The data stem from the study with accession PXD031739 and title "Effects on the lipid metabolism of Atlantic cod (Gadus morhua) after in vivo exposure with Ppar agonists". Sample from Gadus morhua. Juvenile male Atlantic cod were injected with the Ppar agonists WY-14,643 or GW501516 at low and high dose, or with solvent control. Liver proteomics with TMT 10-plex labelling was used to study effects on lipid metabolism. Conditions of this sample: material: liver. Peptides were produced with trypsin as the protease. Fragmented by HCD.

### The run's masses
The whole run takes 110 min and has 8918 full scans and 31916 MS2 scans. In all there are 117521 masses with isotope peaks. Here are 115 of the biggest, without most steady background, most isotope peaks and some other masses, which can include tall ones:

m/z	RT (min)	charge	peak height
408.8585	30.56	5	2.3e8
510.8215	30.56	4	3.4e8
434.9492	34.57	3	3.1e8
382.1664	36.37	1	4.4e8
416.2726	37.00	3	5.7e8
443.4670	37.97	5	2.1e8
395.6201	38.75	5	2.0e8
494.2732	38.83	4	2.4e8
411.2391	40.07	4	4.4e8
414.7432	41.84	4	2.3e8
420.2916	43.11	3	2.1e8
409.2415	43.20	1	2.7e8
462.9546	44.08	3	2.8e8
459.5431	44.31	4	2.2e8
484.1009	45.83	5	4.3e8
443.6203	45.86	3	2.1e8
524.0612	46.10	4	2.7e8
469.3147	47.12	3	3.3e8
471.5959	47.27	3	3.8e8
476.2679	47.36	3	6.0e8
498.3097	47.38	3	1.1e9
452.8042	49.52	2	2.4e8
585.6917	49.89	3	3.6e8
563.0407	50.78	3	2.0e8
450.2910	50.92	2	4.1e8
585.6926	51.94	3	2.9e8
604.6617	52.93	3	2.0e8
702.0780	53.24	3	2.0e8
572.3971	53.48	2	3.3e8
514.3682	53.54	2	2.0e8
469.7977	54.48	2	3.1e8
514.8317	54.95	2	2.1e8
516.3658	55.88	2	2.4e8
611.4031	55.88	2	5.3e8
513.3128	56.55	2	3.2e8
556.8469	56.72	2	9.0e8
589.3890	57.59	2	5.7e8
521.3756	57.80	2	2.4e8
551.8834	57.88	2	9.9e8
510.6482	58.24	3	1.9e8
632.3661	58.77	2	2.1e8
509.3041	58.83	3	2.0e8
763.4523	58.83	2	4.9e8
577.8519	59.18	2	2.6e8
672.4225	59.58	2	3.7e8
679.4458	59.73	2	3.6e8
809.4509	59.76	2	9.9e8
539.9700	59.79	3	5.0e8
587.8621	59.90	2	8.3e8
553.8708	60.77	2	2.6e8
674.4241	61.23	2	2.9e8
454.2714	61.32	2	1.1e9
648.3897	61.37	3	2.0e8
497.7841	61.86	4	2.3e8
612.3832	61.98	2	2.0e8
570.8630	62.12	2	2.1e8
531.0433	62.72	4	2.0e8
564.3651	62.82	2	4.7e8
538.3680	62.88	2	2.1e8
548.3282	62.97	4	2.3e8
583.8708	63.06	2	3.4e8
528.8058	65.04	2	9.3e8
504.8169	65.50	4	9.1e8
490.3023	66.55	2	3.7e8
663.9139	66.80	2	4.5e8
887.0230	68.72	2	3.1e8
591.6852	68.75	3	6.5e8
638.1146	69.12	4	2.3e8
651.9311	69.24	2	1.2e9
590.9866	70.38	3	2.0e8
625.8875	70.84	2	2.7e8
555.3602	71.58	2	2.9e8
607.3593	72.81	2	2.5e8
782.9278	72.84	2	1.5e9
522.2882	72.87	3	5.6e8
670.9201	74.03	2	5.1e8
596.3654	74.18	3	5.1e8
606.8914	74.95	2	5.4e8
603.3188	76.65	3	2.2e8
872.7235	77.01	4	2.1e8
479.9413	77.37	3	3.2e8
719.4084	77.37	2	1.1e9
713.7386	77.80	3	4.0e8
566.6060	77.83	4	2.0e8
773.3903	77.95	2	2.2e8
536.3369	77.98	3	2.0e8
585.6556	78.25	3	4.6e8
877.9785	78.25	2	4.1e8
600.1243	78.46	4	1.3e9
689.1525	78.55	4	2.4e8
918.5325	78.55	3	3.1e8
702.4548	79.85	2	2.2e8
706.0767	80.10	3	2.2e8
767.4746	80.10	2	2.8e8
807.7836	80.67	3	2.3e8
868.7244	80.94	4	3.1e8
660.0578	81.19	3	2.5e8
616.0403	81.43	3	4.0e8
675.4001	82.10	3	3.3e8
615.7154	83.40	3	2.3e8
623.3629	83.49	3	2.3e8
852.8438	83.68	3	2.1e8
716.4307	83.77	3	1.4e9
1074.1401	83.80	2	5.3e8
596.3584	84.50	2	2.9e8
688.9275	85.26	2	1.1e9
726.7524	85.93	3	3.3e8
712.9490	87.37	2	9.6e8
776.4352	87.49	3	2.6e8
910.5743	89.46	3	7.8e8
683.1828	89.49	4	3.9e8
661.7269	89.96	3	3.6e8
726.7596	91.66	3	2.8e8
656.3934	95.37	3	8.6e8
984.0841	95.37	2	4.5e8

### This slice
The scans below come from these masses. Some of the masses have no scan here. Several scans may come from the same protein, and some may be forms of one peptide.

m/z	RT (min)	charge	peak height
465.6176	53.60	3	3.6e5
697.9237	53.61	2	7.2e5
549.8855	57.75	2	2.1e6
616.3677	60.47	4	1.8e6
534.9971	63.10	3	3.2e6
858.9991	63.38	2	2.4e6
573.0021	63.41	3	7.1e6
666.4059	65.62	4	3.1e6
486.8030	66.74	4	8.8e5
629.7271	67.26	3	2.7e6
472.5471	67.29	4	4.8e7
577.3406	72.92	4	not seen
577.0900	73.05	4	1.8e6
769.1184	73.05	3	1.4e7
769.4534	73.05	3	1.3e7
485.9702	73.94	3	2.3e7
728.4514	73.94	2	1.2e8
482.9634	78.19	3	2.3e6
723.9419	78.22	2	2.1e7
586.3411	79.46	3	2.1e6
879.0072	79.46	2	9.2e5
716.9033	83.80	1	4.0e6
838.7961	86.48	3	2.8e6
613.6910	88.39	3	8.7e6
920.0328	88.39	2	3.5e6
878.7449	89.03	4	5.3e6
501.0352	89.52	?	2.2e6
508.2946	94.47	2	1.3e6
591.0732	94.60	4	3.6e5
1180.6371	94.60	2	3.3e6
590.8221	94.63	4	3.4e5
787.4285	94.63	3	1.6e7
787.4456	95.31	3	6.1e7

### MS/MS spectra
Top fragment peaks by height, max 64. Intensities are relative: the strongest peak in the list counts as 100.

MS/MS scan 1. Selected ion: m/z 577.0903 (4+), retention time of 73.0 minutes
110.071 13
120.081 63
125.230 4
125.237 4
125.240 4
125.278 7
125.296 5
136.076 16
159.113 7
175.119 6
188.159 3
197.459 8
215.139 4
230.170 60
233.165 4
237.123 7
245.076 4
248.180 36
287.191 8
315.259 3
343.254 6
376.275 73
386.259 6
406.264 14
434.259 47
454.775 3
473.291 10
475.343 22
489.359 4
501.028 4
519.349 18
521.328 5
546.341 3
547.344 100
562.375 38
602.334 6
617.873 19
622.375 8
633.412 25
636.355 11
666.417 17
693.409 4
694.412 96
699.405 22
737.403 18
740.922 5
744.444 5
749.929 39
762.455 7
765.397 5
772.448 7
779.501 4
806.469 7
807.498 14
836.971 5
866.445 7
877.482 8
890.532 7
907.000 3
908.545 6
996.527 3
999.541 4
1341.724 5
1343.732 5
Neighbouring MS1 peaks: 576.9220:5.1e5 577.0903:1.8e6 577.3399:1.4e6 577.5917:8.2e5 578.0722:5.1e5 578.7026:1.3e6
Fragment annotation: 120.081 [imm. F] | 136.076 [imm. Y] | 215.139 [IT internal] | 230.170 [intact tag] | 245.076 [DE internal] | 287.191 [b1] | 376.275 [y1] | 406.264 [a2] | 434.259 [b2] | 473.291 [K[TMT6plex]D internal] | 475.343 [y2] | 519.349 [a3] | 521.328 [YK[TMT6plex] internal] | 547.344 [b3] | 562.375 [y3] | 602.334 [K[TMT6plex]DE internal] | 617.873 [y7^2] | 622.375 [TYK[TMT6plex] internal] | 633.412 [y4] | 636.355 [YK[TMT6plex]D internal] | 666.417 [a4] | 694.412 [b4] | 699.405 [y8^2] | 737.403 [TYK[TMT6plex]D internal] | 740.922 [y9-H2O^2] | 744.444 [y5-H2O] | 749.929 [y9^2] | 762.455 [y5] | 765.397 [YK[TMT6plex]DE internal] | 772.448 [b9^2] | 779.501 [a5] | 806.469 [y10^2] | 807.498 [b5] | 836.971 [b10^2] | 877.482 [y6] | 890.532 [b6-H2O] | 907.000 [b12-H2O^2] | 908.545 [b6]
Assignment: [TMT6plex]-GFIFITYK[TMT6plex]DEASVK[TMT6plex] - almost certain
From: Heterogeneous nuclear ribonucleoprotein A/B-like (LOC115547029, A0A8C5C8E0)

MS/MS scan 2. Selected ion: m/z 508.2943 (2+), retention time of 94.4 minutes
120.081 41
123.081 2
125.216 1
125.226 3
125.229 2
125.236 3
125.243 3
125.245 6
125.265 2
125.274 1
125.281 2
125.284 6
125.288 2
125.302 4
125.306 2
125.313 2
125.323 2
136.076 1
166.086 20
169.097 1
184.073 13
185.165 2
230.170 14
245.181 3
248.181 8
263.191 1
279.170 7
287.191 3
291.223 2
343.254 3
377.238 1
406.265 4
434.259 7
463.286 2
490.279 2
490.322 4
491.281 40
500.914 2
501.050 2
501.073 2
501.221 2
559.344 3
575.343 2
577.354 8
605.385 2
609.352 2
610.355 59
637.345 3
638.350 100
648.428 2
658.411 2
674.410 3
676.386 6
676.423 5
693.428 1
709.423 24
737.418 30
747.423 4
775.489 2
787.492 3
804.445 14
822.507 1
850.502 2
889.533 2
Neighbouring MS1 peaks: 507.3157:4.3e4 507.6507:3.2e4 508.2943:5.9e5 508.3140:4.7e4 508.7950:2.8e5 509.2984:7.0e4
Fragment annotation: 120.081 [imm. F] | 166.086 [y1] | 230.170 [intact tag] | 279.170 [y2] | 287.191 [b1] | 406.265 [a2] | 434.259 [b2] | 463.286 [a3] | 491.281 [b3] | 610.355 [a4] | 638.350 [b4] | 709.423 [a5] | 737.418 [b5] | 822.507 [a6] | 850.502 [b6]
Assignment: [TMT6plex]-GFGFVLF - highly likely
From: Heterogeneous nuclear ribonucleoprotein A/B-like (LOC115547029, A0A8C5C8E0)

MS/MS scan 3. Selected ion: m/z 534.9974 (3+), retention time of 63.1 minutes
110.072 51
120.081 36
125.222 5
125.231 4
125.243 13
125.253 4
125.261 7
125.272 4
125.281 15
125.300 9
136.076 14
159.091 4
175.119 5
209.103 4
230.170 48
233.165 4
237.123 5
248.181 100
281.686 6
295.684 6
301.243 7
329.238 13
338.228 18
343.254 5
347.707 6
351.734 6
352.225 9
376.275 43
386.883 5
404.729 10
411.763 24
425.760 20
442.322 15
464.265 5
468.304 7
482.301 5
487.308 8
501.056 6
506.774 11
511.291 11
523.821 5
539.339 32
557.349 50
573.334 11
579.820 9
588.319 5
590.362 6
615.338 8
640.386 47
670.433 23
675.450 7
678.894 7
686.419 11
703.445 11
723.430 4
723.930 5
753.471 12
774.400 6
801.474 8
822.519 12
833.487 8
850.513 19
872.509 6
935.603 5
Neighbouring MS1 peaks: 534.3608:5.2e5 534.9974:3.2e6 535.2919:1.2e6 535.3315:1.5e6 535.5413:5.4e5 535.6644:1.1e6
Fragment annotation: 120.081 [imm. F] | 136.076 [imm. Y] | 230.170 [intact tag] | 295.684 [b3^2] | 352.225 [b4^2] | 376.275 [y1] | 425.760 [b5^2] | 482.301 [b6^2] | 523.821 [b7-H2O^2] | 539.339 [y2] | 573.334 [b3-NH3] | 590.362 [b3] | 640.386 [y3] | 675.450 [a4] | 686.419 [b4-NH3] | 703.445 [b4] | 753.471 [y4] | 822.519 [a5] | 833.487 [b5-NH3] | 850.513 [b5]
Assignment: [TMT6plex]-RGFIFITYK[TMT6plex] - almost certain
From: Heterogeneous nuclear ribonucleoprotein A/B-like (LOC115547029, A0A8C5C8E0)

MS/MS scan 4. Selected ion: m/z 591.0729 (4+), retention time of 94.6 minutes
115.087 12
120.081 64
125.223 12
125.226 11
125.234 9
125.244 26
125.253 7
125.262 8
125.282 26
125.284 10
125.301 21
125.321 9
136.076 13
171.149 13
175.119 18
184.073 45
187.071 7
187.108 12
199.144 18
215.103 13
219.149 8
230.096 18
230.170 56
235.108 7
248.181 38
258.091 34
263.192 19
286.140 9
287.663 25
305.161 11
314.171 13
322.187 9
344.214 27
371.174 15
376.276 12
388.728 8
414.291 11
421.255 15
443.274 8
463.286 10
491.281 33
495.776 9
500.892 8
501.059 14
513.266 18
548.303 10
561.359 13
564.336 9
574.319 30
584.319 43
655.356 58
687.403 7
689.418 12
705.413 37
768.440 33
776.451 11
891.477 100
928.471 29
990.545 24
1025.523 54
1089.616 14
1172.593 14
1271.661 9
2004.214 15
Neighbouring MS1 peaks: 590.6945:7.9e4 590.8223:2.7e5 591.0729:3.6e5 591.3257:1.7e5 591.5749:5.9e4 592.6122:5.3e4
Fragment annotation: 120.081 [imm. F] | 136.076 [imm. Y] | 171.149 [VV-CO internal] | 175.119 [y1] | 187.071 [AD internal] | 187.108 [DV-CO internal] | 199.144 [VV internal] | 215.103 [DV internal] | 230.096 [PC[Carbamidomethyl]-CO internal] | 230.170 [intact tag] | 235.108 [AY internal] | 258.091 [PC[Carbamidomethyl] internal] | 286.140 [ADV internal] | 305.161 [y2-NH3] | 314.171 [DVV internal] | 322.187 [y2] | 344.214 [b1] | 371.174 [PC[Carbamidomethyl]I internal] | 421.255 [y3] | 463.286 [a2] | 491.281 [b2] | 513.266 [y8^2] | 564.336 [a3] | 574.319 [b3-H2O] | 584.319 [y4] | 655.356 [y5] | 687.403 [b4-H2O] | 705.413 [b4] | 768.440 [y6] | 776.451 [b5] | 891.477 [b6] | 928.471 [y7] | 990.545 [b7] | 1025.523 [y8] | 1089.616 [b8] | 1172.593 [y9] | 1271.661 [y10]
Assignment: [TMT6plex]-NFTLADVVVFPC[Carbamidomethyl]IAYVFR isolated at M+1 - almost certain
From: Glutathione S-transferase rho (LOC115535745, A0A8C5FGB4)

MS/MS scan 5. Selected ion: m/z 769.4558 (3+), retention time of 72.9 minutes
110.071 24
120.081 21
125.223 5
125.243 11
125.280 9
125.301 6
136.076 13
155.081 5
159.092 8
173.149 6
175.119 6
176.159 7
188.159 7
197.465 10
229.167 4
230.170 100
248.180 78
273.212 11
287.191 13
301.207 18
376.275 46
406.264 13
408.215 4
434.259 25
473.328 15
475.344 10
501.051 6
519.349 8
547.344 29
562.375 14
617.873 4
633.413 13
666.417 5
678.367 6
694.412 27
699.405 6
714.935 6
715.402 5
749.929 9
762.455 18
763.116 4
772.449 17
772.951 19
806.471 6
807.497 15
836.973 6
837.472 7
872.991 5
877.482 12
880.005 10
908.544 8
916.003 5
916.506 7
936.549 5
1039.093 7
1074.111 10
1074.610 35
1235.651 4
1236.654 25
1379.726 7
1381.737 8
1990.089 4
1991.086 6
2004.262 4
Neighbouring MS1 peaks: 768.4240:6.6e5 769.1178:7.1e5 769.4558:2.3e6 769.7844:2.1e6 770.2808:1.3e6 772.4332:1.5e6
Fragment annotation: 120.081 [imm. F] | 136.076 [imm. Y] | 230.170 [intact tag] | 287.191 [b1] | 376.275 [y1] | 406.264 [a2] | 434.259 [b2] | 475.344 [y2] | 519.349 [a3] | 547.344 [b3] | 562.375 [y3] | 617.873 [y7^2] | 633.413 [y4] | 666.417 [a4] | 694.412 [b4] | 699.405 [y8^2] | 714.935 [b8^2] | 749.929 [y9^2] | 762.455 [y5] | 763.116 [p-H2O^3] | 772.449 [b9^2] | 772.951 [b9^2 13C] | 806.471 [y10^2] | 807.497 [b5] | 836.973 [b10^2] | 837.472 [b10^2 13C] | 877.482 [y6] | 880.005 [y11^2] | 908.544 [b6] | 916.003 [b12^2] | 916.506 [b12^2 13C] | 936.549 [y12^2]
Assignment: [TMT6plex]-GFIFITYK[TMT6plex]DEASVK[TMT6plex] isolated at M+1 - almost certain
From: Heterogeneous nuclear ribonucleoprotein A/B-like (LOC115547029, A0A8C5C8E0)

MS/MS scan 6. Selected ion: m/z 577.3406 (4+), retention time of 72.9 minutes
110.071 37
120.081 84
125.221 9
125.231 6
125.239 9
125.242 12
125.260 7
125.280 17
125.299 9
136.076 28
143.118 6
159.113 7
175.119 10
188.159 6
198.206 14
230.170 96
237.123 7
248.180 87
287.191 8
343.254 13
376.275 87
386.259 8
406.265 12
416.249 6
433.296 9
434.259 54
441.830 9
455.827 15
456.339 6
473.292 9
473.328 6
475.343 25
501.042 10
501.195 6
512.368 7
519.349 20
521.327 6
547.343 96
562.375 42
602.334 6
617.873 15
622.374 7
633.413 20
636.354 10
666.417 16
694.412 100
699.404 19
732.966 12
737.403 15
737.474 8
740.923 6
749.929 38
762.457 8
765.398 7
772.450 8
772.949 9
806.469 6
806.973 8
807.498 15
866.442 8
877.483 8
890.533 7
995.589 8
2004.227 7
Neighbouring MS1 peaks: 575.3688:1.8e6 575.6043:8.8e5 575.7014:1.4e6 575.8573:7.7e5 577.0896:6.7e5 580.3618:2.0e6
Fragment annotation: 120.081 [imm. F] | 136.076 [imm. Y] | 230.170 [intact tag] | 287.191 [b1] | 376.275 [y1] | 406.265 [a2] | 416.249 [b2-H2O] | 434.259 [b2] | 473.292 [K[TMT6plex]D internal] | 475.343 [y2] | 519.349 [a3] | 521.327 [YK[TMT6plex] internal] | 547.343 [b3] | 562.375 [y3] | 602.334 [K[TMT6plex]DE internal] | 617.873 [y7^2] | 622.374 [TYK[TMT6plex] internal] | 633.413 [y4] | 636.354 [YK[TMT6plex]D internal] | 666.417 [a4] | 694.412 [b4] | 699.404 [y8^2] | 737.403 [TYK[TMT6plex]D internal] | 740.923 [y9-H2O^2] | 749.929 [y9^2] | 762.457 [y5] | 765.398 [YK[TMT6plex]DE internal] | 772.450 [b9^2] | 772.949 [b9^2 13C] | 806.469 [y10^2] | 806.973 [y10^2 13C] | 807.498 [b5] | 877.483 [y6] | 890.533 [b6-H2O]
Assignment: [TMT6plex]-GFIFITYK[TMT6plex]DEASVK[TMT6plex] isolated at M+1 - almost certain
From: Heterogeneous nuclear ribonucleoprotein A/B-like (LOC115547029, A0A8C5C8E0)

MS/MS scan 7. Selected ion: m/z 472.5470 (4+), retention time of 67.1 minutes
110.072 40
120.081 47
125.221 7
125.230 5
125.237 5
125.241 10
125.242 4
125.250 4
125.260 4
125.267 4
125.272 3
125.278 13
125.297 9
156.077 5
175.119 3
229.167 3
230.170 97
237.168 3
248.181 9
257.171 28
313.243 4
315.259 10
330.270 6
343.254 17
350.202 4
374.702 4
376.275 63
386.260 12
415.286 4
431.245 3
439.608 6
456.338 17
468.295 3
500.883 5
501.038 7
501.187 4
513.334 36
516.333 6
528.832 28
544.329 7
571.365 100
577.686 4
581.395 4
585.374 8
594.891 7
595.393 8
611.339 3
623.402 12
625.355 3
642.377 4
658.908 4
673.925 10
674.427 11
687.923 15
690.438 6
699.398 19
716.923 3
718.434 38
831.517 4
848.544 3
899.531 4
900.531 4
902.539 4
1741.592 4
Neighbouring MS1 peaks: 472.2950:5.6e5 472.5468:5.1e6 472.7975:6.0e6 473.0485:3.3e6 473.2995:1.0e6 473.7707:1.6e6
Fragment annotation: 110.072 [imm. H] | 120.081 [imm. F] | 230.170 [intact tag] | 257.171 [y2^2] | 315.259 [a1] | 343.254 [b1] | 350.202 [y4^2] | 376.275 [y1] | 415.286 [K[TMT6plex]G internal] | 439.608 [y7^3] | 456.338 [b2] | 468.295 [p-NH3^4] | 513.334 [y2] | 528.832 [y5^2] | 544.329 [K[TMT6plex]GE internal] | 571.365 [b3] | 585.374 [y6^2] | 594.891 [b6^2] | 595.393 [b6^2 13C] | 623.402 [b7^2] | 625.355 [y3-NH3] | 642.377 [y3] | 658.908 [y7^2] | 687.923 [b8^2] | 690.438 [a4] | 699.398 [y4] | 718.434 [b4] | 831.517 [b5]
Assignment: [TMT6plex]-LLDFLK[TMT6plex]GEHK[TMT6plex] - almost certain
From: Glutathione S-transferase rho (LOC115535745, A0A8C5FGB4)

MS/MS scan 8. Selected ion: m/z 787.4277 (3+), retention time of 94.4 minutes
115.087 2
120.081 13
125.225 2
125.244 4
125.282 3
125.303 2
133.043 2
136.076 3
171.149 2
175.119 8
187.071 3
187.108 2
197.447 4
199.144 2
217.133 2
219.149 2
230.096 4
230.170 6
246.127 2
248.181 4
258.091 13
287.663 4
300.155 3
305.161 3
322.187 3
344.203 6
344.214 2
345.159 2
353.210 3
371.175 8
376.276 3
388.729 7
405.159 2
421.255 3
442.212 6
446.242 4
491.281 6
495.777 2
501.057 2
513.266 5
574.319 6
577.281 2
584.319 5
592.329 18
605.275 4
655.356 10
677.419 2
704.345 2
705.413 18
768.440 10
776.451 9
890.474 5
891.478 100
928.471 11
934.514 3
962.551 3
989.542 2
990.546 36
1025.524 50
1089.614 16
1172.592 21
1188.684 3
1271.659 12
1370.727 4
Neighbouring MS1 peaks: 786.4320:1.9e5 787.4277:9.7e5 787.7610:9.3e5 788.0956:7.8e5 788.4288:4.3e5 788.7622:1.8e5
Fragment annotation: 120.081 [imm. F] | 133.043 [imm. C(cam)] | 136.076 [imm. Y] | 171.149 [VV-CO internal] | 175.119 [y1] | 187.071 [AD internal] | 199.144 [VV internal] | 230.096 [PC[Carbamidomethyl]-CO internal] | 230.170 [intact tag] | 258.091 [PC[Carbamidomethyl] internal] | 300.155 [LAD internal] | 305.161 [y2-NH3] | 322.187 [y2] | 344.214 [b1] | 345.159 [C[Carbamidomethyl]IA internal] | 371.175 [PC[Carbamidomethyl]I internal] | 405.159 [FPC[Carbamidomethyl] internal] | 421.255 [y3] | 442.212 [PC[Carbamidomethyl]IA internal] | 491.281 [b2] | 513.266 [y8^2] | 574.319 [b3-H2O] | 584.319 [y4] | 592.329 [b3] | 605.275 [PC[Carbamidomethyl]IAY internal] | 655.356 [y5] | 677.419 [a4] | 704.345 [PC[Carbamidomethyl]IAYV internal] | 705.413 [b4] | 768.440 [y6] | 776.451 [b5] | 891.478 [b6] | 928.471 [y7] | 962.551 [a7] | 990.546 [b7] | 1025.524 [y8] | 1089.614 [b8] | 1172.592 [y9] | 1188.684 [b9] | 1271.659 [y10] | 1370.727 [y11]
Assignment: [TMT6plex]-NFTLADVVVFPC[Carbamidomethyl]IAYVFR - almost certain
From: Glutathione S-transferase rho (LOC115535745, A0A8C5FGB4)

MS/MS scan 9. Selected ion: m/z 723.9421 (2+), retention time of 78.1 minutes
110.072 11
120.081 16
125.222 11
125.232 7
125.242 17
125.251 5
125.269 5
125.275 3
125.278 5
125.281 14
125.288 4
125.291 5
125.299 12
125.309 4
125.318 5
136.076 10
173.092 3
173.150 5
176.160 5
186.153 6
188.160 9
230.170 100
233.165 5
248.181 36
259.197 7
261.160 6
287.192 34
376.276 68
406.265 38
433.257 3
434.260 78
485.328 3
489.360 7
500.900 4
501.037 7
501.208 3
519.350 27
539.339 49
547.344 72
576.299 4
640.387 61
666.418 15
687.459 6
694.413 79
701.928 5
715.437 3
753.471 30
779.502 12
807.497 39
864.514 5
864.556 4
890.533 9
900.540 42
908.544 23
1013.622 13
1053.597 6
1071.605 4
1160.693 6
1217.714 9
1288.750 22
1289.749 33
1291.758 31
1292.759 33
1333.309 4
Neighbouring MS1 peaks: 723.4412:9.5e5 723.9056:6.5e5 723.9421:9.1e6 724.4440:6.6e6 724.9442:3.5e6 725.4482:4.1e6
Against scan 3, the neutral mass is about 156.10 Da lighter. Shared peaks include that scan's y1, y2, y3 and y4. Shifted by that mass: that scan's b3 to 434.260 (b2 here), b4 to 547.344 (b3 here), b5 to 694.413 (b4 here).
Fragment annotation: 120.081 [imm. F] | 136.076 [imm. Y] | 230.170 [intact tag] | 233.165 [FI-CO internal] | 259.197 [a1] | 261.160 [FI internal] | 287.192 [b1] | 376.276 [y1] | 406.265 [a2] | 434.260 [b2] | 519.350 [a3] | 539.339 [y2] | 547.344 [b3] | 640.387 [y3] | 666.418 [a4] | 694.413 [b4] | 753.471 [y4] | 779.502 [a5] | 807.497 [b5] | 890.533 [b6-H2O] | 900.540 [y5] | 908.544 [b6] | 1013.622 [y6] | 1053.597 [b7-H2O] | 1071.605 [b7] | 1160.693 [y7]
Assignment: [TMT6plex]-GFIFITYK[TMT6plex] - almost certain
From: Heterogeneous nuclear ribonucleoprotein A/B-like (LOC115547029, A0A8C5C8E0)

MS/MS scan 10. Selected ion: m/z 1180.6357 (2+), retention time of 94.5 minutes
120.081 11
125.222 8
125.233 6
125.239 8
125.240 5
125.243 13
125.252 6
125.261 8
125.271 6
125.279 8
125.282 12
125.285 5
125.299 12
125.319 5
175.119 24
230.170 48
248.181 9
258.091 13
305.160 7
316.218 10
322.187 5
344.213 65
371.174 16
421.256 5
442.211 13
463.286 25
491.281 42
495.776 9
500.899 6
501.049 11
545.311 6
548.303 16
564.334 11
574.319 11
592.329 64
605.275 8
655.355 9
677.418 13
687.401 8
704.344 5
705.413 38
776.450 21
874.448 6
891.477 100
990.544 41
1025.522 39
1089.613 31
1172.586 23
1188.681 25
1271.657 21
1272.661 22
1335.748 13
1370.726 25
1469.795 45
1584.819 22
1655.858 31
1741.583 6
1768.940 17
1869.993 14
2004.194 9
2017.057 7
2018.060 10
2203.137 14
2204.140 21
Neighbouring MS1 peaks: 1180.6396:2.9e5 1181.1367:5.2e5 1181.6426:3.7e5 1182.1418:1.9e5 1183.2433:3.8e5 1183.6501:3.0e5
Same neutral mass as scan 8, in a different charge state and at about the same time. The peaks in common include that scan's y1, y2, y3, y5, y8, y9, y10 and y11.
Fragment annotation: 120.081 [imm. F] | 175.119 [y1] | 230.170 [intact tag] | 258.091 [PC[Carbamidomethyl] internal] | 305.160 [y2-NH3] | 316.218 [a1] | 322.187 [y2] | 344.213 [b1] | 371.174 [PC[Carbamidomethyl]I internal] | 421.256 [y3] | 442.211 [PC[Carbamidomethyl]IA internal] | 463.286 [a2] | 491.281 [b2] | 564.334 [a3] | 574.319 [b3-H2O] | 592.329 [b3] | 605.275 [PC[Carbamidomethyl]IAY internal] | 655.355 [y5] | 677.418 [a4] | 687.401 [b4-H2O] | 704.344 [PC[Carbamidomethyl]IAYV internal] | 705.413 [b4] | 776.450 [b5] | 874.448 [b6-NH3] | 891.477 [b6] | 990.544 [b7] | 1025.522 [y8] | 1089.613 [b8] | 1172.586 [y9] | 1188.681 [b9] | 1271.657 [y10] | 1272.661 [y10 13C] | 1335.748 [b10] | 1370.726 [y11] | 1469.795 [y12] | 1584.819 [y13] | 1655.858 [y14] | 1768.940 [y15] | 1869.993 [y16] | 2017.057 [y17] | 2018.060 [y17 13C]
Assignment: [TMT6plex]-NFTLADVVVFPC[Carbamidomethyl]IAYVFR - almost certain
From: Glutathione S-transferase rho (LOC115535745, A0A8C5FGB4)

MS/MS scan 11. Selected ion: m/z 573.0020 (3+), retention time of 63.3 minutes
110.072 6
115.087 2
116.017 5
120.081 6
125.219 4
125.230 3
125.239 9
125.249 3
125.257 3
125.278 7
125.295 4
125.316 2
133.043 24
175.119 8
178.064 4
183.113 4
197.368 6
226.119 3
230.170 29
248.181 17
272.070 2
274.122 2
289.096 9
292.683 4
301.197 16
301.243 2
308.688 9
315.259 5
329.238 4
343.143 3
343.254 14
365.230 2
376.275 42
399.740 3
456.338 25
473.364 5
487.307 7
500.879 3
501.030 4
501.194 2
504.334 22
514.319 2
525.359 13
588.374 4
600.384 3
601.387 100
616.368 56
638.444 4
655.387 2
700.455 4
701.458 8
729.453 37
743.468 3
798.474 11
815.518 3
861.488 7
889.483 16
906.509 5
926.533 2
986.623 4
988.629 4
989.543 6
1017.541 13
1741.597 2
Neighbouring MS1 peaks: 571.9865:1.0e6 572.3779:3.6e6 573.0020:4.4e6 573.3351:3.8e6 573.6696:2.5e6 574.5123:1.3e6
Fragment annotation: 133.043 [imm. C(cam)] | 226.119 [PQ internal] | 230.170 [intact tag] | 274.122 [IC[Carbamidomethyl] internal] | 289.096 [C[Carbamidomethyl]Q internal] | 292.683 [y3-NH3^2] | 301.197 [y3^2] | 315.259 [a1] | 343.254 [b1] | 376.275 [y1] | 456.338 [b2] | 487.307 [y2-NH3] | 504.334 [y2] | 588.374 [a3] | 601.387 [y3] | 616.368 [b3] | 700.455 [y4] | 701.458 [a4] | 729.453 [b4] | 861.488 [a5] | 889.483 [b5] | 989.543 [a6] | 1017.541 [b6]
Assignment: [TMT6plex]-IIC[Carbamidomethyl]LC[Carbamidomethyl]QVPQK[TMT6plex] - almost certain
From: Alanine--tRNA ligase (AARS, A0A8C4Z8S9)

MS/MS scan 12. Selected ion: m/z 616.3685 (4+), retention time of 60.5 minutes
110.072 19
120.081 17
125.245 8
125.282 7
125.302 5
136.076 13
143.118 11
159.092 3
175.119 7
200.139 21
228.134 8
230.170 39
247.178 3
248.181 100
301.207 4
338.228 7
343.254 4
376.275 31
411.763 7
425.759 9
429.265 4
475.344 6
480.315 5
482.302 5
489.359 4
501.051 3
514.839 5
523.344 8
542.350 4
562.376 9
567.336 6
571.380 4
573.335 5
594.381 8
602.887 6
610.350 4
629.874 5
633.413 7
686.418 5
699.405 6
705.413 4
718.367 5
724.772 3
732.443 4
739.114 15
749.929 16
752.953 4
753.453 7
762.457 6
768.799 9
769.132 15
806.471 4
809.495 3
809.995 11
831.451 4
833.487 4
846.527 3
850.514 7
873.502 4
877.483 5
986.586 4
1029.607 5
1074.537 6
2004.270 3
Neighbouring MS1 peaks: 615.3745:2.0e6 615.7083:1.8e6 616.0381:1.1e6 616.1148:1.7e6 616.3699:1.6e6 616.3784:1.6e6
Fragment annotation: 120.081 [imm. F] | 136.076 [imm. Y] | 230.170 [intact tag] | 376.275 [y1] | 425.759 [b5^2] | 475.344 [y2] | 482.302 [b6^2] | 562.376 [y3] | 567.336 [b10^3] | 573.335 [b3-NH3] | 610.350 [b11^3] | 633.413 [y4] | 686.418 [b4-NH3] | 699.405 [y8^2] | 749.929 [y9^2] | 762.457 [y5] | 806.471 [y10^2] | 833.487 [b5-NH3] | 850.514 [b5] | 877.483 [y6]
Assignment: [TMT6plex]-RGFIFITYK[TMT6plex]DEASVK[TMT6plex] isolated at M+1 - almost certain
From: Heterogeneous nuclear ribonucleoprotein A/B-like (LOC115547029, A0A8C5C8E0)

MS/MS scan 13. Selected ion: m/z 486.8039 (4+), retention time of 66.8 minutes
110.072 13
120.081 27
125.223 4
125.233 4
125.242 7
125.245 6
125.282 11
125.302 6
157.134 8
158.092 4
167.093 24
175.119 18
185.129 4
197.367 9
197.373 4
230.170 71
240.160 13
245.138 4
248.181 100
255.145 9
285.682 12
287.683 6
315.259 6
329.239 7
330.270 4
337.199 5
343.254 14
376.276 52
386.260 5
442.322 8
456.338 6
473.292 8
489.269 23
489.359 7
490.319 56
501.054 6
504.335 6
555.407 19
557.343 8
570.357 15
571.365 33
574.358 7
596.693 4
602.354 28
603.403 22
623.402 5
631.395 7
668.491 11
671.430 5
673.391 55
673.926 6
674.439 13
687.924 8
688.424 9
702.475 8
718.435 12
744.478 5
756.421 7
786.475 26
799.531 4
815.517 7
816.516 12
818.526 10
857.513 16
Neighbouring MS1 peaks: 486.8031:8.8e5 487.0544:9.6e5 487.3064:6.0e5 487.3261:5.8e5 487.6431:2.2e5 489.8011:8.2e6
Against scan 7, this peptide measures about 57.03 Da heavier. Recurring here: that scan's b1, b2, b3, b4, b7^2, b8^2 and y1. Shifted by that mass, divided by the ion's charge: that scan's y2 to 570.357, y2^2 to 285.682, y4 to 756.421, y5^2 to 557.343.
Fragment annotation: 110.072 [imm. H] | 120.081 [imm. F] | 230.170 [intact tag] | 285.682 [y2^2] | 315.259 [a1] | 343.254 [b1] | 376.276 [y1] | 456.338 [b2] | 489.269 [LDFL internal] | 557.343 [y5^2] | 570.357 [y2] | 571.365 [b3] | 623.402 [b7^2] | 687.924 [b8^2] | 688.424 [b8^2 13C] | 718.435 [b4] | 756.421 [y4]
Assignment: [TMT6plex]-LLDFLK[TMT6plex]GEH[Carbamidomethyl]K[TMT6plex] - highly likely
From: Glutathione S-transferase rho (LOC115535745, A0A8C5FGB4)

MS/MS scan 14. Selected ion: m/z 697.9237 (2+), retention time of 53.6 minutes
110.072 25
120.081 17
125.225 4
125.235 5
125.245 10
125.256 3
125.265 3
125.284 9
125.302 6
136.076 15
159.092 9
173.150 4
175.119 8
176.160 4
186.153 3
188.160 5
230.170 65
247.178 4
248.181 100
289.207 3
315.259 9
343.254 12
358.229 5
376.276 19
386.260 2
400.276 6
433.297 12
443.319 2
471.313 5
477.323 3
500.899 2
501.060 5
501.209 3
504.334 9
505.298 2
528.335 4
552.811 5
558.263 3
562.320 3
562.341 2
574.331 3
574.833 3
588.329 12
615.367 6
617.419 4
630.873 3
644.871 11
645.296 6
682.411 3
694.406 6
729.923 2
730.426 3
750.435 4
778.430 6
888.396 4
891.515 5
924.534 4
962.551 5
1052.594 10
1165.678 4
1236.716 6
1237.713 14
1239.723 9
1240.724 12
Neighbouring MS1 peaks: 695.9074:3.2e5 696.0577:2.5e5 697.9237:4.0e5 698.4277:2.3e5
Fragment annotation: 136.076 [imm. Y] | 230.170 [intact tag] | 315.259 [a1] | 343.254 [b1] | 376.276 [y1] | 400.276 [b2] | 433.297 [y2] | 443.319 [a3] | 471.313 [b3] | 504.334 [y3] | 528.335 [b4] | 615.367 [b5] | 617.419 [y4] | 750.435 [a6] | 778.430 [b6] | 891.515 [b7] | 924.534 [y7] | 962.551 [b8] | 1052.594 [y9]
Assignment: [TMT6plex]-LGAGSYLAGK[TMT6plex] - almost certain
From: Glutathione S-transferase rho (LOC115535745, A0A8C5FGB4)

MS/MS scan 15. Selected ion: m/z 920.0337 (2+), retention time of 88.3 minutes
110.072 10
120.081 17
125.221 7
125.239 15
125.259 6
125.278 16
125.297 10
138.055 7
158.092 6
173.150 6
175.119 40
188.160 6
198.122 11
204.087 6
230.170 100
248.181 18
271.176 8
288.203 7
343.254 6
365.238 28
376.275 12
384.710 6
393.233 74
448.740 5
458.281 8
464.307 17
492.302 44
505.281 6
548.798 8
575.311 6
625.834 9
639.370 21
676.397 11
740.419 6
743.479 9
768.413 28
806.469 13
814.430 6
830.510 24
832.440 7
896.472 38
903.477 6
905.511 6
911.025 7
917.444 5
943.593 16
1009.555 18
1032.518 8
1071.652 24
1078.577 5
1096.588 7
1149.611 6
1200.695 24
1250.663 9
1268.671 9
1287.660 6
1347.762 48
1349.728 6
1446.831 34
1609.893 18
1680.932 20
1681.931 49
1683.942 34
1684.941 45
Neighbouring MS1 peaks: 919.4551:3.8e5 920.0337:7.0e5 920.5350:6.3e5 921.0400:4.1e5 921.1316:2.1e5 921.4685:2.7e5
Fragment annotation: 120.081 [imm. F] | 158.092 [y1-NH3] | 175.119 [y1] | 230.170 [intact tag] | 271.176 [y2-NH3] | 288.203 [y2] | 365.238 [a1] | 393.233 [b1] | 464.307 [a2] | 492.302 [b2] | 639.370 [b3] | 740.419 [a4] | 743.479 [y7] | 768.413 [b4] | 830.510 [y8] | 896.472 [b5] | 911.025 [p-H2O^2] | 943.593 [y9] | 1009.555 [b6] | 1071.652 [y10] | 1078.577 [b7-H2O] | 1096.588 [b7] | 1149.611 [b8-H2O] | 1200.695 [y11] | 1250.663 [b9-H2O] | 1268.671 [b9] | 1347.762 [y12] | 1349.728 [b10-H2O] | 1446.831 [y13]
Assignment: [TMT6plex]-YVFEQLSATVLALR - almost certain
From: Alanine--tRNA ligase (AARS, A0A8C4Z8S9)

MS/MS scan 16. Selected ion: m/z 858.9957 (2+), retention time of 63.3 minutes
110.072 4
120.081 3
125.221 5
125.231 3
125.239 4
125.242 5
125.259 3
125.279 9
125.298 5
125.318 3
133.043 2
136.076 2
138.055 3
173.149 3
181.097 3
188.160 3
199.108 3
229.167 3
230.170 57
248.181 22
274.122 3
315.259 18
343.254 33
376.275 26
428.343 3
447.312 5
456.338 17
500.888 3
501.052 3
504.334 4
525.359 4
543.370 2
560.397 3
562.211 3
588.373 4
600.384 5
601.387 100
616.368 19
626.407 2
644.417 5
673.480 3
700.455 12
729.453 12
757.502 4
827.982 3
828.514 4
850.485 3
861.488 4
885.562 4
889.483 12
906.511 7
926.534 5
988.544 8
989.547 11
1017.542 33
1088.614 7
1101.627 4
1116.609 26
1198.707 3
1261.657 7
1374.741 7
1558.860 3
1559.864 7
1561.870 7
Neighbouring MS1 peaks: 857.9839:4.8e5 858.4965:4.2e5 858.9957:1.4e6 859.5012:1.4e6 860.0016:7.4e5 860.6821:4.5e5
The same neutral mass as scan 11, at another charge and at about the same time. Shared peaks include that scan's b3, b4, b5, b6, y1, y2, y3 and y4.
Fragment annotation: 133.043 [imm. C(cam)] | 230.170 [intact tag] | 274.122 [IC[Carbamidomethyl] internal] | 315.259 [a1] | 343.254 [b1] | 376.275 [y1] | 428.343 [a2] | 456.338 [b2] | 504.334 [y2] | 562.211 [C[Carbamidomethyl]LC[Carbamidomethyl]Q internal] | 588.373 [a3] | 601.387 [y3] | 616.368 [b3] | 700.455 [y4] | 729.453 [b4] | 828.514 [y5] | 850.485 [p-NH3^2] | 861.488 [a5] | 889.483 [b5] | 988.544 [y6] | 989.547 [a6] | 1017.542 [b6] | 1088.614 [a7] | 1101.627 [y7] | 1116.609 [b7] | 1261.657 [y8] | 1374.741 [y9]
Assignment: [TMT6plex]-IIC[Carbamidomethyl]LC[Carbamidomethyl]QVPQK[TMT6plex] - almost certain
From: Alanine--tRNA ligase (AARS, A0A8C4Z8S9)

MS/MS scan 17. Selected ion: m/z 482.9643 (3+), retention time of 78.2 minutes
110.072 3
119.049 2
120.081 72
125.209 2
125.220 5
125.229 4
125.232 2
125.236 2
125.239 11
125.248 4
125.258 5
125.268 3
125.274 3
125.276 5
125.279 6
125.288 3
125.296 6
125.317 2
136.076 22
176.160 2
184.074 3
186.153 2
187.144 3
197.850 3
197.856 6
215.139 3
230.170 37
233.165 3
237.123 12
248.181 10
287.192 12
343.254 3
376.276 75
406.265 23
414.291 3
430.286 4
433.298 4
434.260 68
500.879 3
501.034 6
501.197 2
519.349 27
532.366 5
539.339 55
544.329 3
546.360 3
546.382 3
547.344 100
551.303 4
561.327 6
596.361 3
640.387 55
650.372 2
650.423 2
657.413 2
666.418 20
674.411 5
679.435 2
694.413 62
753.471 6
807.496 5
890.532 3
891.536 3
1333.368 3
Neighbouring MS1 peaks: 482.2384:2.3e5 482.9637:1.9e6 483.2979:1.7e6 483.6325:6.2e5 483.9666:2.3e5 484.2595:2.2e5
The same neutral mass as scan 9, at another charge and at about the same time. The peaks in common include that scan's b2, b3, b4, b5, y1, y2, y3 and y4.
Fragment annotation: 120.081 [imm. F] | 136.076 [imm. Y] | 187.144 [IT-CO internal] | 215.139 [IT internal] | 230.170 [intact tag] | 287.192 [b1] | 376.276 [y1] | 406.265 [a2] | 434.260 [b2] | 519.349 [a3] | 539.339 [y2] | 547.344 [b3] | 640.387 [y3] | 666.418 [a4] | 694.413 [b4] | 753.471 [y4] | 807.496 [b5] | 890.532 [b6-H2O] | 891.536 [b6-H2O 13C]
Assignment: [TMT6plex]-GFIFITYK[TMT6plex] - almost certain
From: Heterogeneous nuclear ribonucleoprotein A/B-like (LOC115547029, A0A8C5C8E0)

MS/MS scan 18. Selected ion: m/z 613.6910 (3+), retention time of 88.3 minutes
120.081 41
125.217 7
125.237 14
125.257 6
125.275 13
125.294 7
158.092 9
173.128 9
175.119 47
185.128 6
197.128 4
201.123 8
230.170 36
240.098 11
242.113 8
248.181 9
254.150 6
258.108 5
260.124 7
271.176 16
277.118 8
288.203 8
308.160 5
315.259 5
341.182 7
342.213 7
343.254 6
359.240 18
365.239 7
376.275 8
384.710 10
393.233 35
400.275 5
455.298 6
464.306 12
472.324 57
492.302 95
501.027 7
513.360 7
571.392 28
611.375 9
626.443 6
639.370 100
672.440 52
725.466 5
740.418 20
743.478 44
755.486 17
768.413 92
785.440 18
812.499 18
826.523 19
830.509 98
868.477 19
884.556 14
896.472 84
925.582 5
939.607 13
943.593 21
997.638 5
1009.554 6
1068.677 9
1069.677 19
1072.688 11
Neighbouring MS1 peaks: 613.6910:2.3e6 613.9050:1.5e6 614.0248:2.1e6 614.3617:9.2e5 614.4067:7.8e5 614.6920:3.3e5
Same neutral mass as scan 15, in a different charge state and at about the same time. Shared peaks include scan 15's b4, b5, b6, y1, y2, y7, y8 and y9.
Fragment annotation: 120.081 [imm. F] | 158.092 [y1-NH3] | 173.128 [LS-CO internal] | 175.119 [y1] | 185.128 [LA internal] | 201.123 [LS internal] | 230.170 [intact tag] | 240.098 [EQ-H2O internal] | 242.113 [SAT-H2O internal] | 258.108 [EQ internal] | 260.124 [SAT internal] | 271.176 [y2-NH3] | 277.118 [FE internal] | 288.203 [y2] | 342.213 [y3-NH3] | 359.240 [y3] | 365.239 [a1] | 393.233 [b1] | 455.298 [y4-NH3] | 464.306 [a2] | 472.324 [y4] | 492.302 [b2] | 571.392 [y5] | 611.375 [a3] | 639.370 [b3] | 672.440 [y6] | 725.466 [y7-H2O] | 740.418 [a4] | 743.478 [y7] | 768.413 [b4] | 812.499 [y8-H2O] | 830.509 [y8] | 868.477 [a5] | 896.472 [b5] | 925.582 [y9-H2O] | 943.593 [y9] | 1009.554 [b6]
Assignment: [TMT6plex]-YVFEQLSATVLALR - almost certain
From: Alanine--tRNA ligase (AARS, A0A8C4Z8S9)
Probably co-isolated: [TMT6plex]-LGLLEALLR, 2+, precursor 613.91. Ions: 400.275 [b2] | 513.360 [b3] | 626.443 [b4] | 755.486 [b5] | 826.523 [b6] | 884.556 [y8] | 939.607 [b7]

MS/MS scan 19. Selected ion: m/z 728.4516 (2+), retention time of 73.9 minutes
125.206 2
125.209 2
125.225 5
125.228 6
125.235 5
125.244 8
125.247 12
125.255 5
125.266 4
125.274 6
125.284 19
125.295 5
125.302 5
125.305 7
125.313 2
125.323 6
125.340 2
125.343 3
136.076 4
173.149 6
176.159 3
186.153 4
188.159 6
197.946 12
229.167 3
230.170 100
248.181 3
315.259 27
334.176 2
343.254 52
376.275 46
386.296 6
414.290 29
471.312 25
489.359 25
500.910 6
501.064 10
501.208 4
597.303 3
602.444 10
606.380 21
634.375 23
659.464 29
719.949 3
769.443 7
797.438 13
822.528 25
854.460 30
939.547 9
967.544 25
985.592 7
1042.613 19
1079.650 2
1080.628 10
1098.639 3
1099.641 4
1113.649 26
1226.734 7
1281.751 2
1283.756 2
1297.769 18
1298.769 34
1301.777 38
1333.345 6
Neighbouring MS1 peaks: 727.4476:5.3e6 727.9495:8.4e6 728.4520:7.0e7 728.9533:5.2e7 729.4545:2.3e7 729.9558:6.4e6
Fragment annotation: 136.076 [imm. Y] | 230.170 [intact tag] | 315.259 [a1] | 334.176 [YGL internal] | 343.254 [b1] | 376.275 [y1] | 386.296 [a2] | 414.290 [b2] | 471.312 [b3] | 489.359 [y2] | 602.444 [y3] | 606.380 [a4] | 634.375 [b4] | 659.464 [y4] | 769.443 [a5] | 797.438 [b5] | 822.528 [y5] | 854.460 [b6] | 939.547 [a7] | 967.544 [b7] | 985.592 [y6] | 1042.613 [y7] | 1080.628 [b8] | 1113.649 [y8]
Assignment: [TMT6plex]-LAGYYGLLK[TMT6plex] - almost certain
From: Glutathione S-transferase rho (LOC115535745, A0A8C5FGB4)

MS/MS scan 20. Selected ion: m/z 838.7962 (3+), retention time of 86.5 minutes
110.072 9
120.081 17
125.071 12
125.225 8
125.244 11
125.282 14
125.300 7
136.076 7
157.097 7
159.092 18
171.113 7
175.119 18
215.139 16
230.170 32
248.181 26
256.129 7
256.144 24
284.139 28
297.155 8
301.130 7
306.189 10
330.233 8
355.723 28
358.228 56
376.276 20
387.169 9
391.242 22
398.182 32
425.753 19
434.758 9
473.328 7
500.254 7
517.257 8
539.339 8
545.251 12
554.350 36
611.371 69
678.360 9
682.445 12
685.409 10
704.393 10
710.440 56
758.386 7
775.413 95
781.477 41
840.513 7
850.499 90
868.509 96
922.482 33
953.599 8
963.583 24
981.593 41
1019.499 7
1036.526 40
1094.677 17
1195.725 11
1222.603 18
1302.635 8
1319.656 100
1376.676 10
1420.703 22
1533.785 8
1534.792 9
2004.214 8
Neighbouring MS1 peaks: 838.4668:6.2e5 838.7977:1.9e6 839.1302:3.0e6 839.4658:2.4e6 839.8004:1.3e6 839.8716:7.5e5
Fragment annotation: 120.081 [imm. F] | 157.097 [VG internal] | 159.092 [imm. W] | 171.113 [VA internal] | 175.119 [y1] | 215.139 [IT internal] | 230.170 [intact tag] | 256.129 [PSA internal] | 256.144 [PW-CO internal] | 284.139 [PW internal] | 301.130 [WN internal] | 330.233 [a1] | 358.228 [b1] | 387.169 [PSAM internal] | 398.182 [PWN internal] | 500.254 [PSAMI internal] | 545.251 [PWNF internal] | 554.350 [b3] | 611.371 [b4] | 678.360 [y6] | 682.445 [a5] | 710.440 [b5] | 758.386 [y7-NH3] | 775.413 [y7] | 781.477 [b6] | 840.513 [a7] | 850.499 [b7-H2O] | 868.509 [b7] | 922.482 [y8] | 953.599 [a8] | 963.583 [b8-H2O] | 981.593 [b8] | 1019.499 [y9-NH3] | 1036.526 [y9] | 1094.677 [b9] | 1195.725 [b10] | 1222.603 [y10] | 1302.635 [y11-NH3] | 1319.656 [y11] | 1420.703 [y12] | 1533.785 [y13] | 1534.792 [y13 13C]
Assignment: [TMT6plex]-QPVGVASIITPWNFPSAMITR - almost certain
From: Succinate-semialdehyde dehydrogenase (aldh5a1, A0A8C5B211)

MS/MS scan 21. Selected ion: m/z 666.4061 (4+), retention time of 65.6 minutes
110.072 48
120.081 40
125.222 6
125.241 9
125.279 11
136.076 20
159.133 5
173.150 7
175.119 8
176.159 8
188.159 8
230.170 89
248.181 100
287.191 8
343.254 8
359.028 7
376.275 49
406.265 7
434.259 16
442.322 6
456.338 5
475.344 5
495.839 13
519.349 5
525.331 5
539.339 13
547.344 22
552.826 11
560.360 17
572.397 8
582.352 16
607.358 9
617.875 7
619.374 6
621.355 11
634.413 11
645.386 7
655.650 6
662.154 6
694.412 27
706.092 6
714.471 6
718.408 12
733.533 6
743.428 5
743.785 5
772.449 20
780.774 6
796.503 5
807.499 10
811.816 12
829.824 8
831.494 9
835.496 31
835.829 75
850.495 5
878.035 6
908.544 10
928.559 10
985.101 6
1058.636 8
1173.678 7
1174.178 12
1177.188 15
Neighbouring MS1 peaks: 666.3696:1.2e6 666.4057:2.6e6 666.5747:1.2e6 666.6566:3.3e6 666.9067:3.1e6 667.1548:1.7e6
Relative to scan 1, the neutral mass is about 357.26 Da heavier. Shared peaks include scan 1's b1, b2, b3, b4, b5, b6, b9^2 and y1. Shifted by that mass, divided by the ion's charge: that scan's y7^2 to 796.503 (y8^2 here), y8^2 to 878.035 (y9^2 here), y9^2 to 928.559 (y10^2 here), y10^2 to 985.101 (y11^2 here).
Fragment annotation: 120.081 [imm. F] | 136.076 [imm. Y] | 230.170 [intact tag] | 287.191 [b1] | 376.275 [y1] | 406.265 [a2] | 434.259 [b2] | 495.839 [y5^2] | 519.349 [a3] | 547.344 [b3] | 560.360 [y6^2] | 617.875 [y7^2] | 619.374 [y10^3] | 662.154 [p-NH3^4] | 694.412 [b4] | 706.092 [y12^3] | 733.533 [y2] | 743.785 [y13^3] | 772.449 [b9^2] | 796.503 [y8^2] | 807.499 [b5] | 878.035 [y9^2] | 908.544 [b6] | 928.559 [y10^2] | 985.101 [y11^2] | 1058.636 [y12^2]
Assignment: [TMT6plex]-GFIFITYK[TMT6plex]DEASVK[TMT6plex]K[TMT6plex] - almost certain
From: Heterogeneous nuclear ribonucleoprotein A/B-like (LOC115547029, A0A8C5C8E0)

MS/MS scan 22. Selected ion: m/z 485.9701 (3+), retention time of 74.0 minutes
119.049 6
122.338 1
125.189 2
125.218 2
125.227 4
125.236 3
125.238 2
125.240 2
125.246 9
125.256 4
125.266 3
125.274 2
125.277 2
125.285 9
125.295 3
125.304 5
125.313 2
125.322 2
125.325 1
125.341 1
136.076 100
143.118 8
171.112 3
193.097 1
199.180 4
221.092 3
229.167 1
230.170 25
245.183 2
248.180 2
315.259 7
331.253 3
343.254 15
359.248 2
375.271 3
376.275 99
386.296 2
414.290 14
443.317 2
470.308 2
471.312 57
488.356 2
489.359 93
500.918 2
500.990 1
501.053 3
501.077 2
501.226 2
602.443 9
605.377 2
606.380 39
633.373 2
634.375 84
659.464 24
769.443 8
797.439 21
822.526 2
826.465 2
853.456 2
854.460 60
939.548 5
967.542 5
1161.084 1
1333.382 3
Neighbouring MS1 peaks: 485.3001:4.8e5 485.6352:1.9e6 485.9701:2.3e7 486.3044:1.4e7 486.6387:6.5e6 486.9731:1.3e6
Same neutral mass as scan 19, in a different charge state and at about the same time. Shared peaks include that scan's b5, b6, b7, y1, y2, y3, y4 and y5.
Fragment annotation: 136.076 [imm. Y] | 143.118 [GL-CO internal] | 171.112 [GL internal] | 193.097 [GY-CO internal] | 221.092 [GY internal] | 230.170 [intact tag] | 245.183 [y2^2] | 315.259 [a1] | 343.254 [b1] | 359.248 [y1-NH3] | 376.275 [y1] | 386.296 [a2] | 414.290 [b2] | 443.317 [a3] | 471.312 [b3] | 489.359 [y2] | 602.443 [y3] | 606.380 [a4] | 634.375 [b4] | 659.464 [y4] | 769.443 [a5] | 797.439 [b5] | 822.526 [y5] | 826.465 [a6] | 854.460 [b6] | 939.548 [a7] | 967.542 [b7]
Assignment: [TMT6plex]-LAGYYGLLK[TMT6plex] - almost certain
From: Glutathione S-transferase rho (LOC115535745, A0A8C5FGB4)

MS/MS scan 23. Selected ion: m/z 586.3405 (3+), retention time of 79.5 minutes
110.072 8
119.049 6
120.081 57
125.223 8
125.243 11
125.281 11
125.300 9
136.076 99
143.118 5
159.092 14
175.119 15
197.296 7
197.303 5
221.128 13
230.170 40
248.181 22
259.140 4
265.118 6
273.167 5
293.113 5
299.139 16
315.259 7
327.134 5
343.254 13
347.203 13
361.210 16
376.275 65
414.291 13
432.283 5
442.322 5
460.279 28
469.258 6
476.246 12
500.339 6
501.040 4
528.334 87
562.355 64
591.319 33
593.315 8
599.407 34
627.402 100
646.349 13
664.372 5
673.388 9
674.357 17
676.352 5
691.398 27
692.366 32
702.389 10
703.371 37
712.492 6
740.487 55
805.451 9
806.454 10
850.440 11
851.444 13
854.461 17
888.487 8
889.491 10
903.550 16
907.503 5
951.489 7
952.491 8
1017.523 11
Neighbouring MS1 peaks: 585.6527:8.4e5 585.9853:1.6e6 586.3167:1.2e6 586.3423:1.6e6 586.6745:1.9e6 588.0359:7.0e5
Fragment annotation: 136.076 [imm. Y] | 159.092 [imm. W] | 230.170 [intact tag] | 265.118 [YE-CO internal] | 273.167 [y2-NH3^2] | 293.113 [YE internal] | 299.139 [YY-CO internal] | 315.259 [a1] | 327.134 [YY internal] | 343.254 [b1] | 376.275 [y1] | 414.291 [b2] | 500.339 [a3] | 528.334 [b3] | 562.355 [y2] | 599.407 [a4] | 627.402 [b4] | 673.388 [y3-H2O] | 691.398 [y3] | 712.492 [a5] | 740.487 [b5] | 854.461 [y4] | 903.550 [b6] | 1017.523 [y5]
Assignment: [TMT6plex]-IANVIYYEWK[TMT6plex] - almost certain
From: Glutathione S-transferase rho (LOC115535745, A0A8C5FGB4)
Probably co-isolated: [TMT6plex]-MVMTLTFGGIQATR, 3+, precursor 585.65. Ions: 175.119 [y1] | 347.203 [y3] | 460.279 [b2] | 591.319 [b3] | 692.366 [b4] | 702.389 [y7] | 805.451 [b5]

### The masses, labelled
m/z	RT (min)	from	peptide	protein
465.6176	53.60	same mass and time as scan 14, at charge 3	[TMT6plex]-LGAGSYLAGK[TMT6plex]	Glutathione S-transferase rho (A0A8C5FGB4)
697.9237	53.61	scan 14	[TMT6plex]-LGAGSYLAGK[TMT6plex]	Glutathione S-transferase rho (A0A8C5FGB4)
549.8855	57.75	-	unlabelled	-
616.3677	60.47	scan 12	[TMT6plex]-RGFIFITYK[TMT6plex]DEASVK[TMT6plex] isolated at M+1	Heterogeneous nuclear ribonucleoprotein A/B-like (A0A8C5C8E0)
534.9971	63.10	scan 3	[TMT6plex]-RGFIFITYK[TMT6plex]	Heterogeneous nuclear ribonucleoprotein A/B-like (A0A8C5C8E0)
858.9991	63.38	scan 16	[TMT6plex]-IIC[Carbamidomethyl]LC[Carbamidomethyl]QVPQK[TMT6plex]	AARS
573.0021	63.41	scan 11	[TMT6plex]-IIC[Carbamidomethyl]LC[Carbamidomethyl]QVPQK[TMT6plex]	AARS
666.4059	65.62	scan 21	[TMT6plex]-GFIFITYK[TMT6plex]DEASVK[TMT6plex]K[TMT6plex]	Heterogeneous nuclear ribonucleoprotein A/B-like (A0A8C5C8E0)
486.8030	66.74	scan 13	[TMT6plex]-LLDFLK[TMT6plex]GEH[Carbamidomethyl]K[TMT6plex]	Glutathione S-transferase rho (A0A8C5FGB4)
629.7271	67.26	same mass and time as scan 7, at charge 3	[TMT6plex]-LLDFLK[TMT6plex]GEHK[TMT6plex]	Glutathione S-transferase rho (A0A8C5FGB4)
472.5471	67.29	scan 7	[TMT6plex]-LLDFLK[TMT6plex]GEHK[TMT6plex]	Glutathione S-transferase rho (A0A8C5FGB4)
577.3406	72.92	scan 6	[TMT6plex]-GFIFITYK[TMT6plex]DEASVK[TMT6plex] isolated at M+1	Heterogeneous nuclear ribonucleoprotein A/B-like (A0A8C5C8E0)
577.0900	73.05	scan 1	[TMT6plex]-GFIFITYK[TMT6plex]DEASVK[TMT6plex]	Heterogeneous nuclear ribonucleoprotein A/B-like (A0A8C5C8E0)
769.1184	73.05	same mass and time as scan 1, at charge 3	[TMT6plex]-GFIFITYK[TMT6plex]DEASVK[TMT6plex]	Heterogeneous nuclear ribonucleoprotein A/B-like (A0A8C5C8E0)
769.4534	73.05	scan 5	[TMT6plex]-GFIFITYK[TMT6plex]DEASVK[TMT6plex] isolated at M+1	Heterogeneous nuclear ribonucleoprotein A/B-like (A0A8C5C8E0)
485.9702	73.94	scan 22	[TMT6plex]-LAGYYGLLK[TMT6plex]	Glutathione S-transferase rho (A0A8C5FGB4)
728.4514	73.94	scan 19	[TMT6plex]-LAGYYGLLK[TMT6plex]	Glutathione S-transferase rho (A0A8C5FGB4)
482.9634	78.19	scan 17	[TMT6plex]-GFIFITYK[TMT6plex]	Heterogeneous nuclear ribonucleoprotein A/B-like (A0A8C5C8E0)
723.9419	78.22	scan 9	[TMT6plex]-GFIFITYK[TMT6plex]	Heterogeneous nuclear ribonucleoprotein A/B-like (A0A8C5C8E0)
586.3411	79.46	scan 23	[TMT6plex]-IANVIYYEWK[TMT6plex]	Glutathione S-transferase rho (A0A8C5FGB4)
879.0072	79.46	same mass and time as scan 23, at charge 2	[TMT6plex]-IANVIYYEWK[TMT6plex]	Glutathione S-transferase rho (A0A8C5FGB4)
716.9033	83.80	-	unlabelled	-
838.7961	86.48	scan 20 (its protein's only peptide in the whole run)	[TMT6plex]-QPVGVASIITPWNFPSAMITR	aldh5a1 (rests on one peptide)
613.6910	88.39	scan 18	[TMT6plex]-YVFEQLSATVLALR	AARS
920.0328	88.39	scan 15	[TMT6plex]-YVFEQLSATVLALR	AARS
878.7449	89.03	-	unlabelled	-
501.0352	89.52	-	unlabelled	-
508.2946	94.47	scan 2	[TMT6plex]-GFGFVLF	Heterogeneous nuclear ribonucleoprotein A/B-like (A0A8C5C8E0)
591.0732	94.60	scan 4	[TMT6plex]-NFTLADVVVFPC[Carbamidomethyl]IAYVFR isolated at M+1	Glutathione S-transferase rho (A0A8C5FGB4)
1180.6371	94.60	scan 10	[TMT6plex]-NFTLADVVVFPC[Carbamidomethyl]IAYVFR	Glutathione S-transferase rho (A0A8C5FGB4)
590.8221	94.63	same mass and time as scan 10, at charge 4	[TMT6plex]-NFTLADVVVFPC[Carbamidomethyl]IAYVFR	Glutathione S-transferase rho (A0A8C5FGB4)
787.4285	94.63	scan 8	[TMT6plex]-NFTLADVVVFPC[Carbamidomethyl]IAYVFR	Glutathione S-transferase rho (A0A8C5FGB4)
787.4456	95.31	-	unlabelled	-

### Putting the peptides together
- Scans 1, 2, 3, 5, 6, 9, 12, 17 and 21: 6 peptides of Heterogeneous nuclear ribonucleoprotein A/B-like (LOC115547029, A0A8C5C8E0). These scans cover residues 153-159 and 236-251 of its 385 residues.
- Scans 4, 7, 8, 10, 13, 14, 19, 22 and 23: 5 peptides of Glutathione S-transferase rho (LOC115535745, A0A8C5FGB4). These scans cover residues 35-44, 113-122, 154-181 and 192-200 of its 229 residues.
- Scans 11, 15, 16 and 18: 2 peptides of Alanine--tRNA ligase (AARS, A0A8C4Z8S9). These scans cover residues 535-548 and 936-945 of its 1003 residues.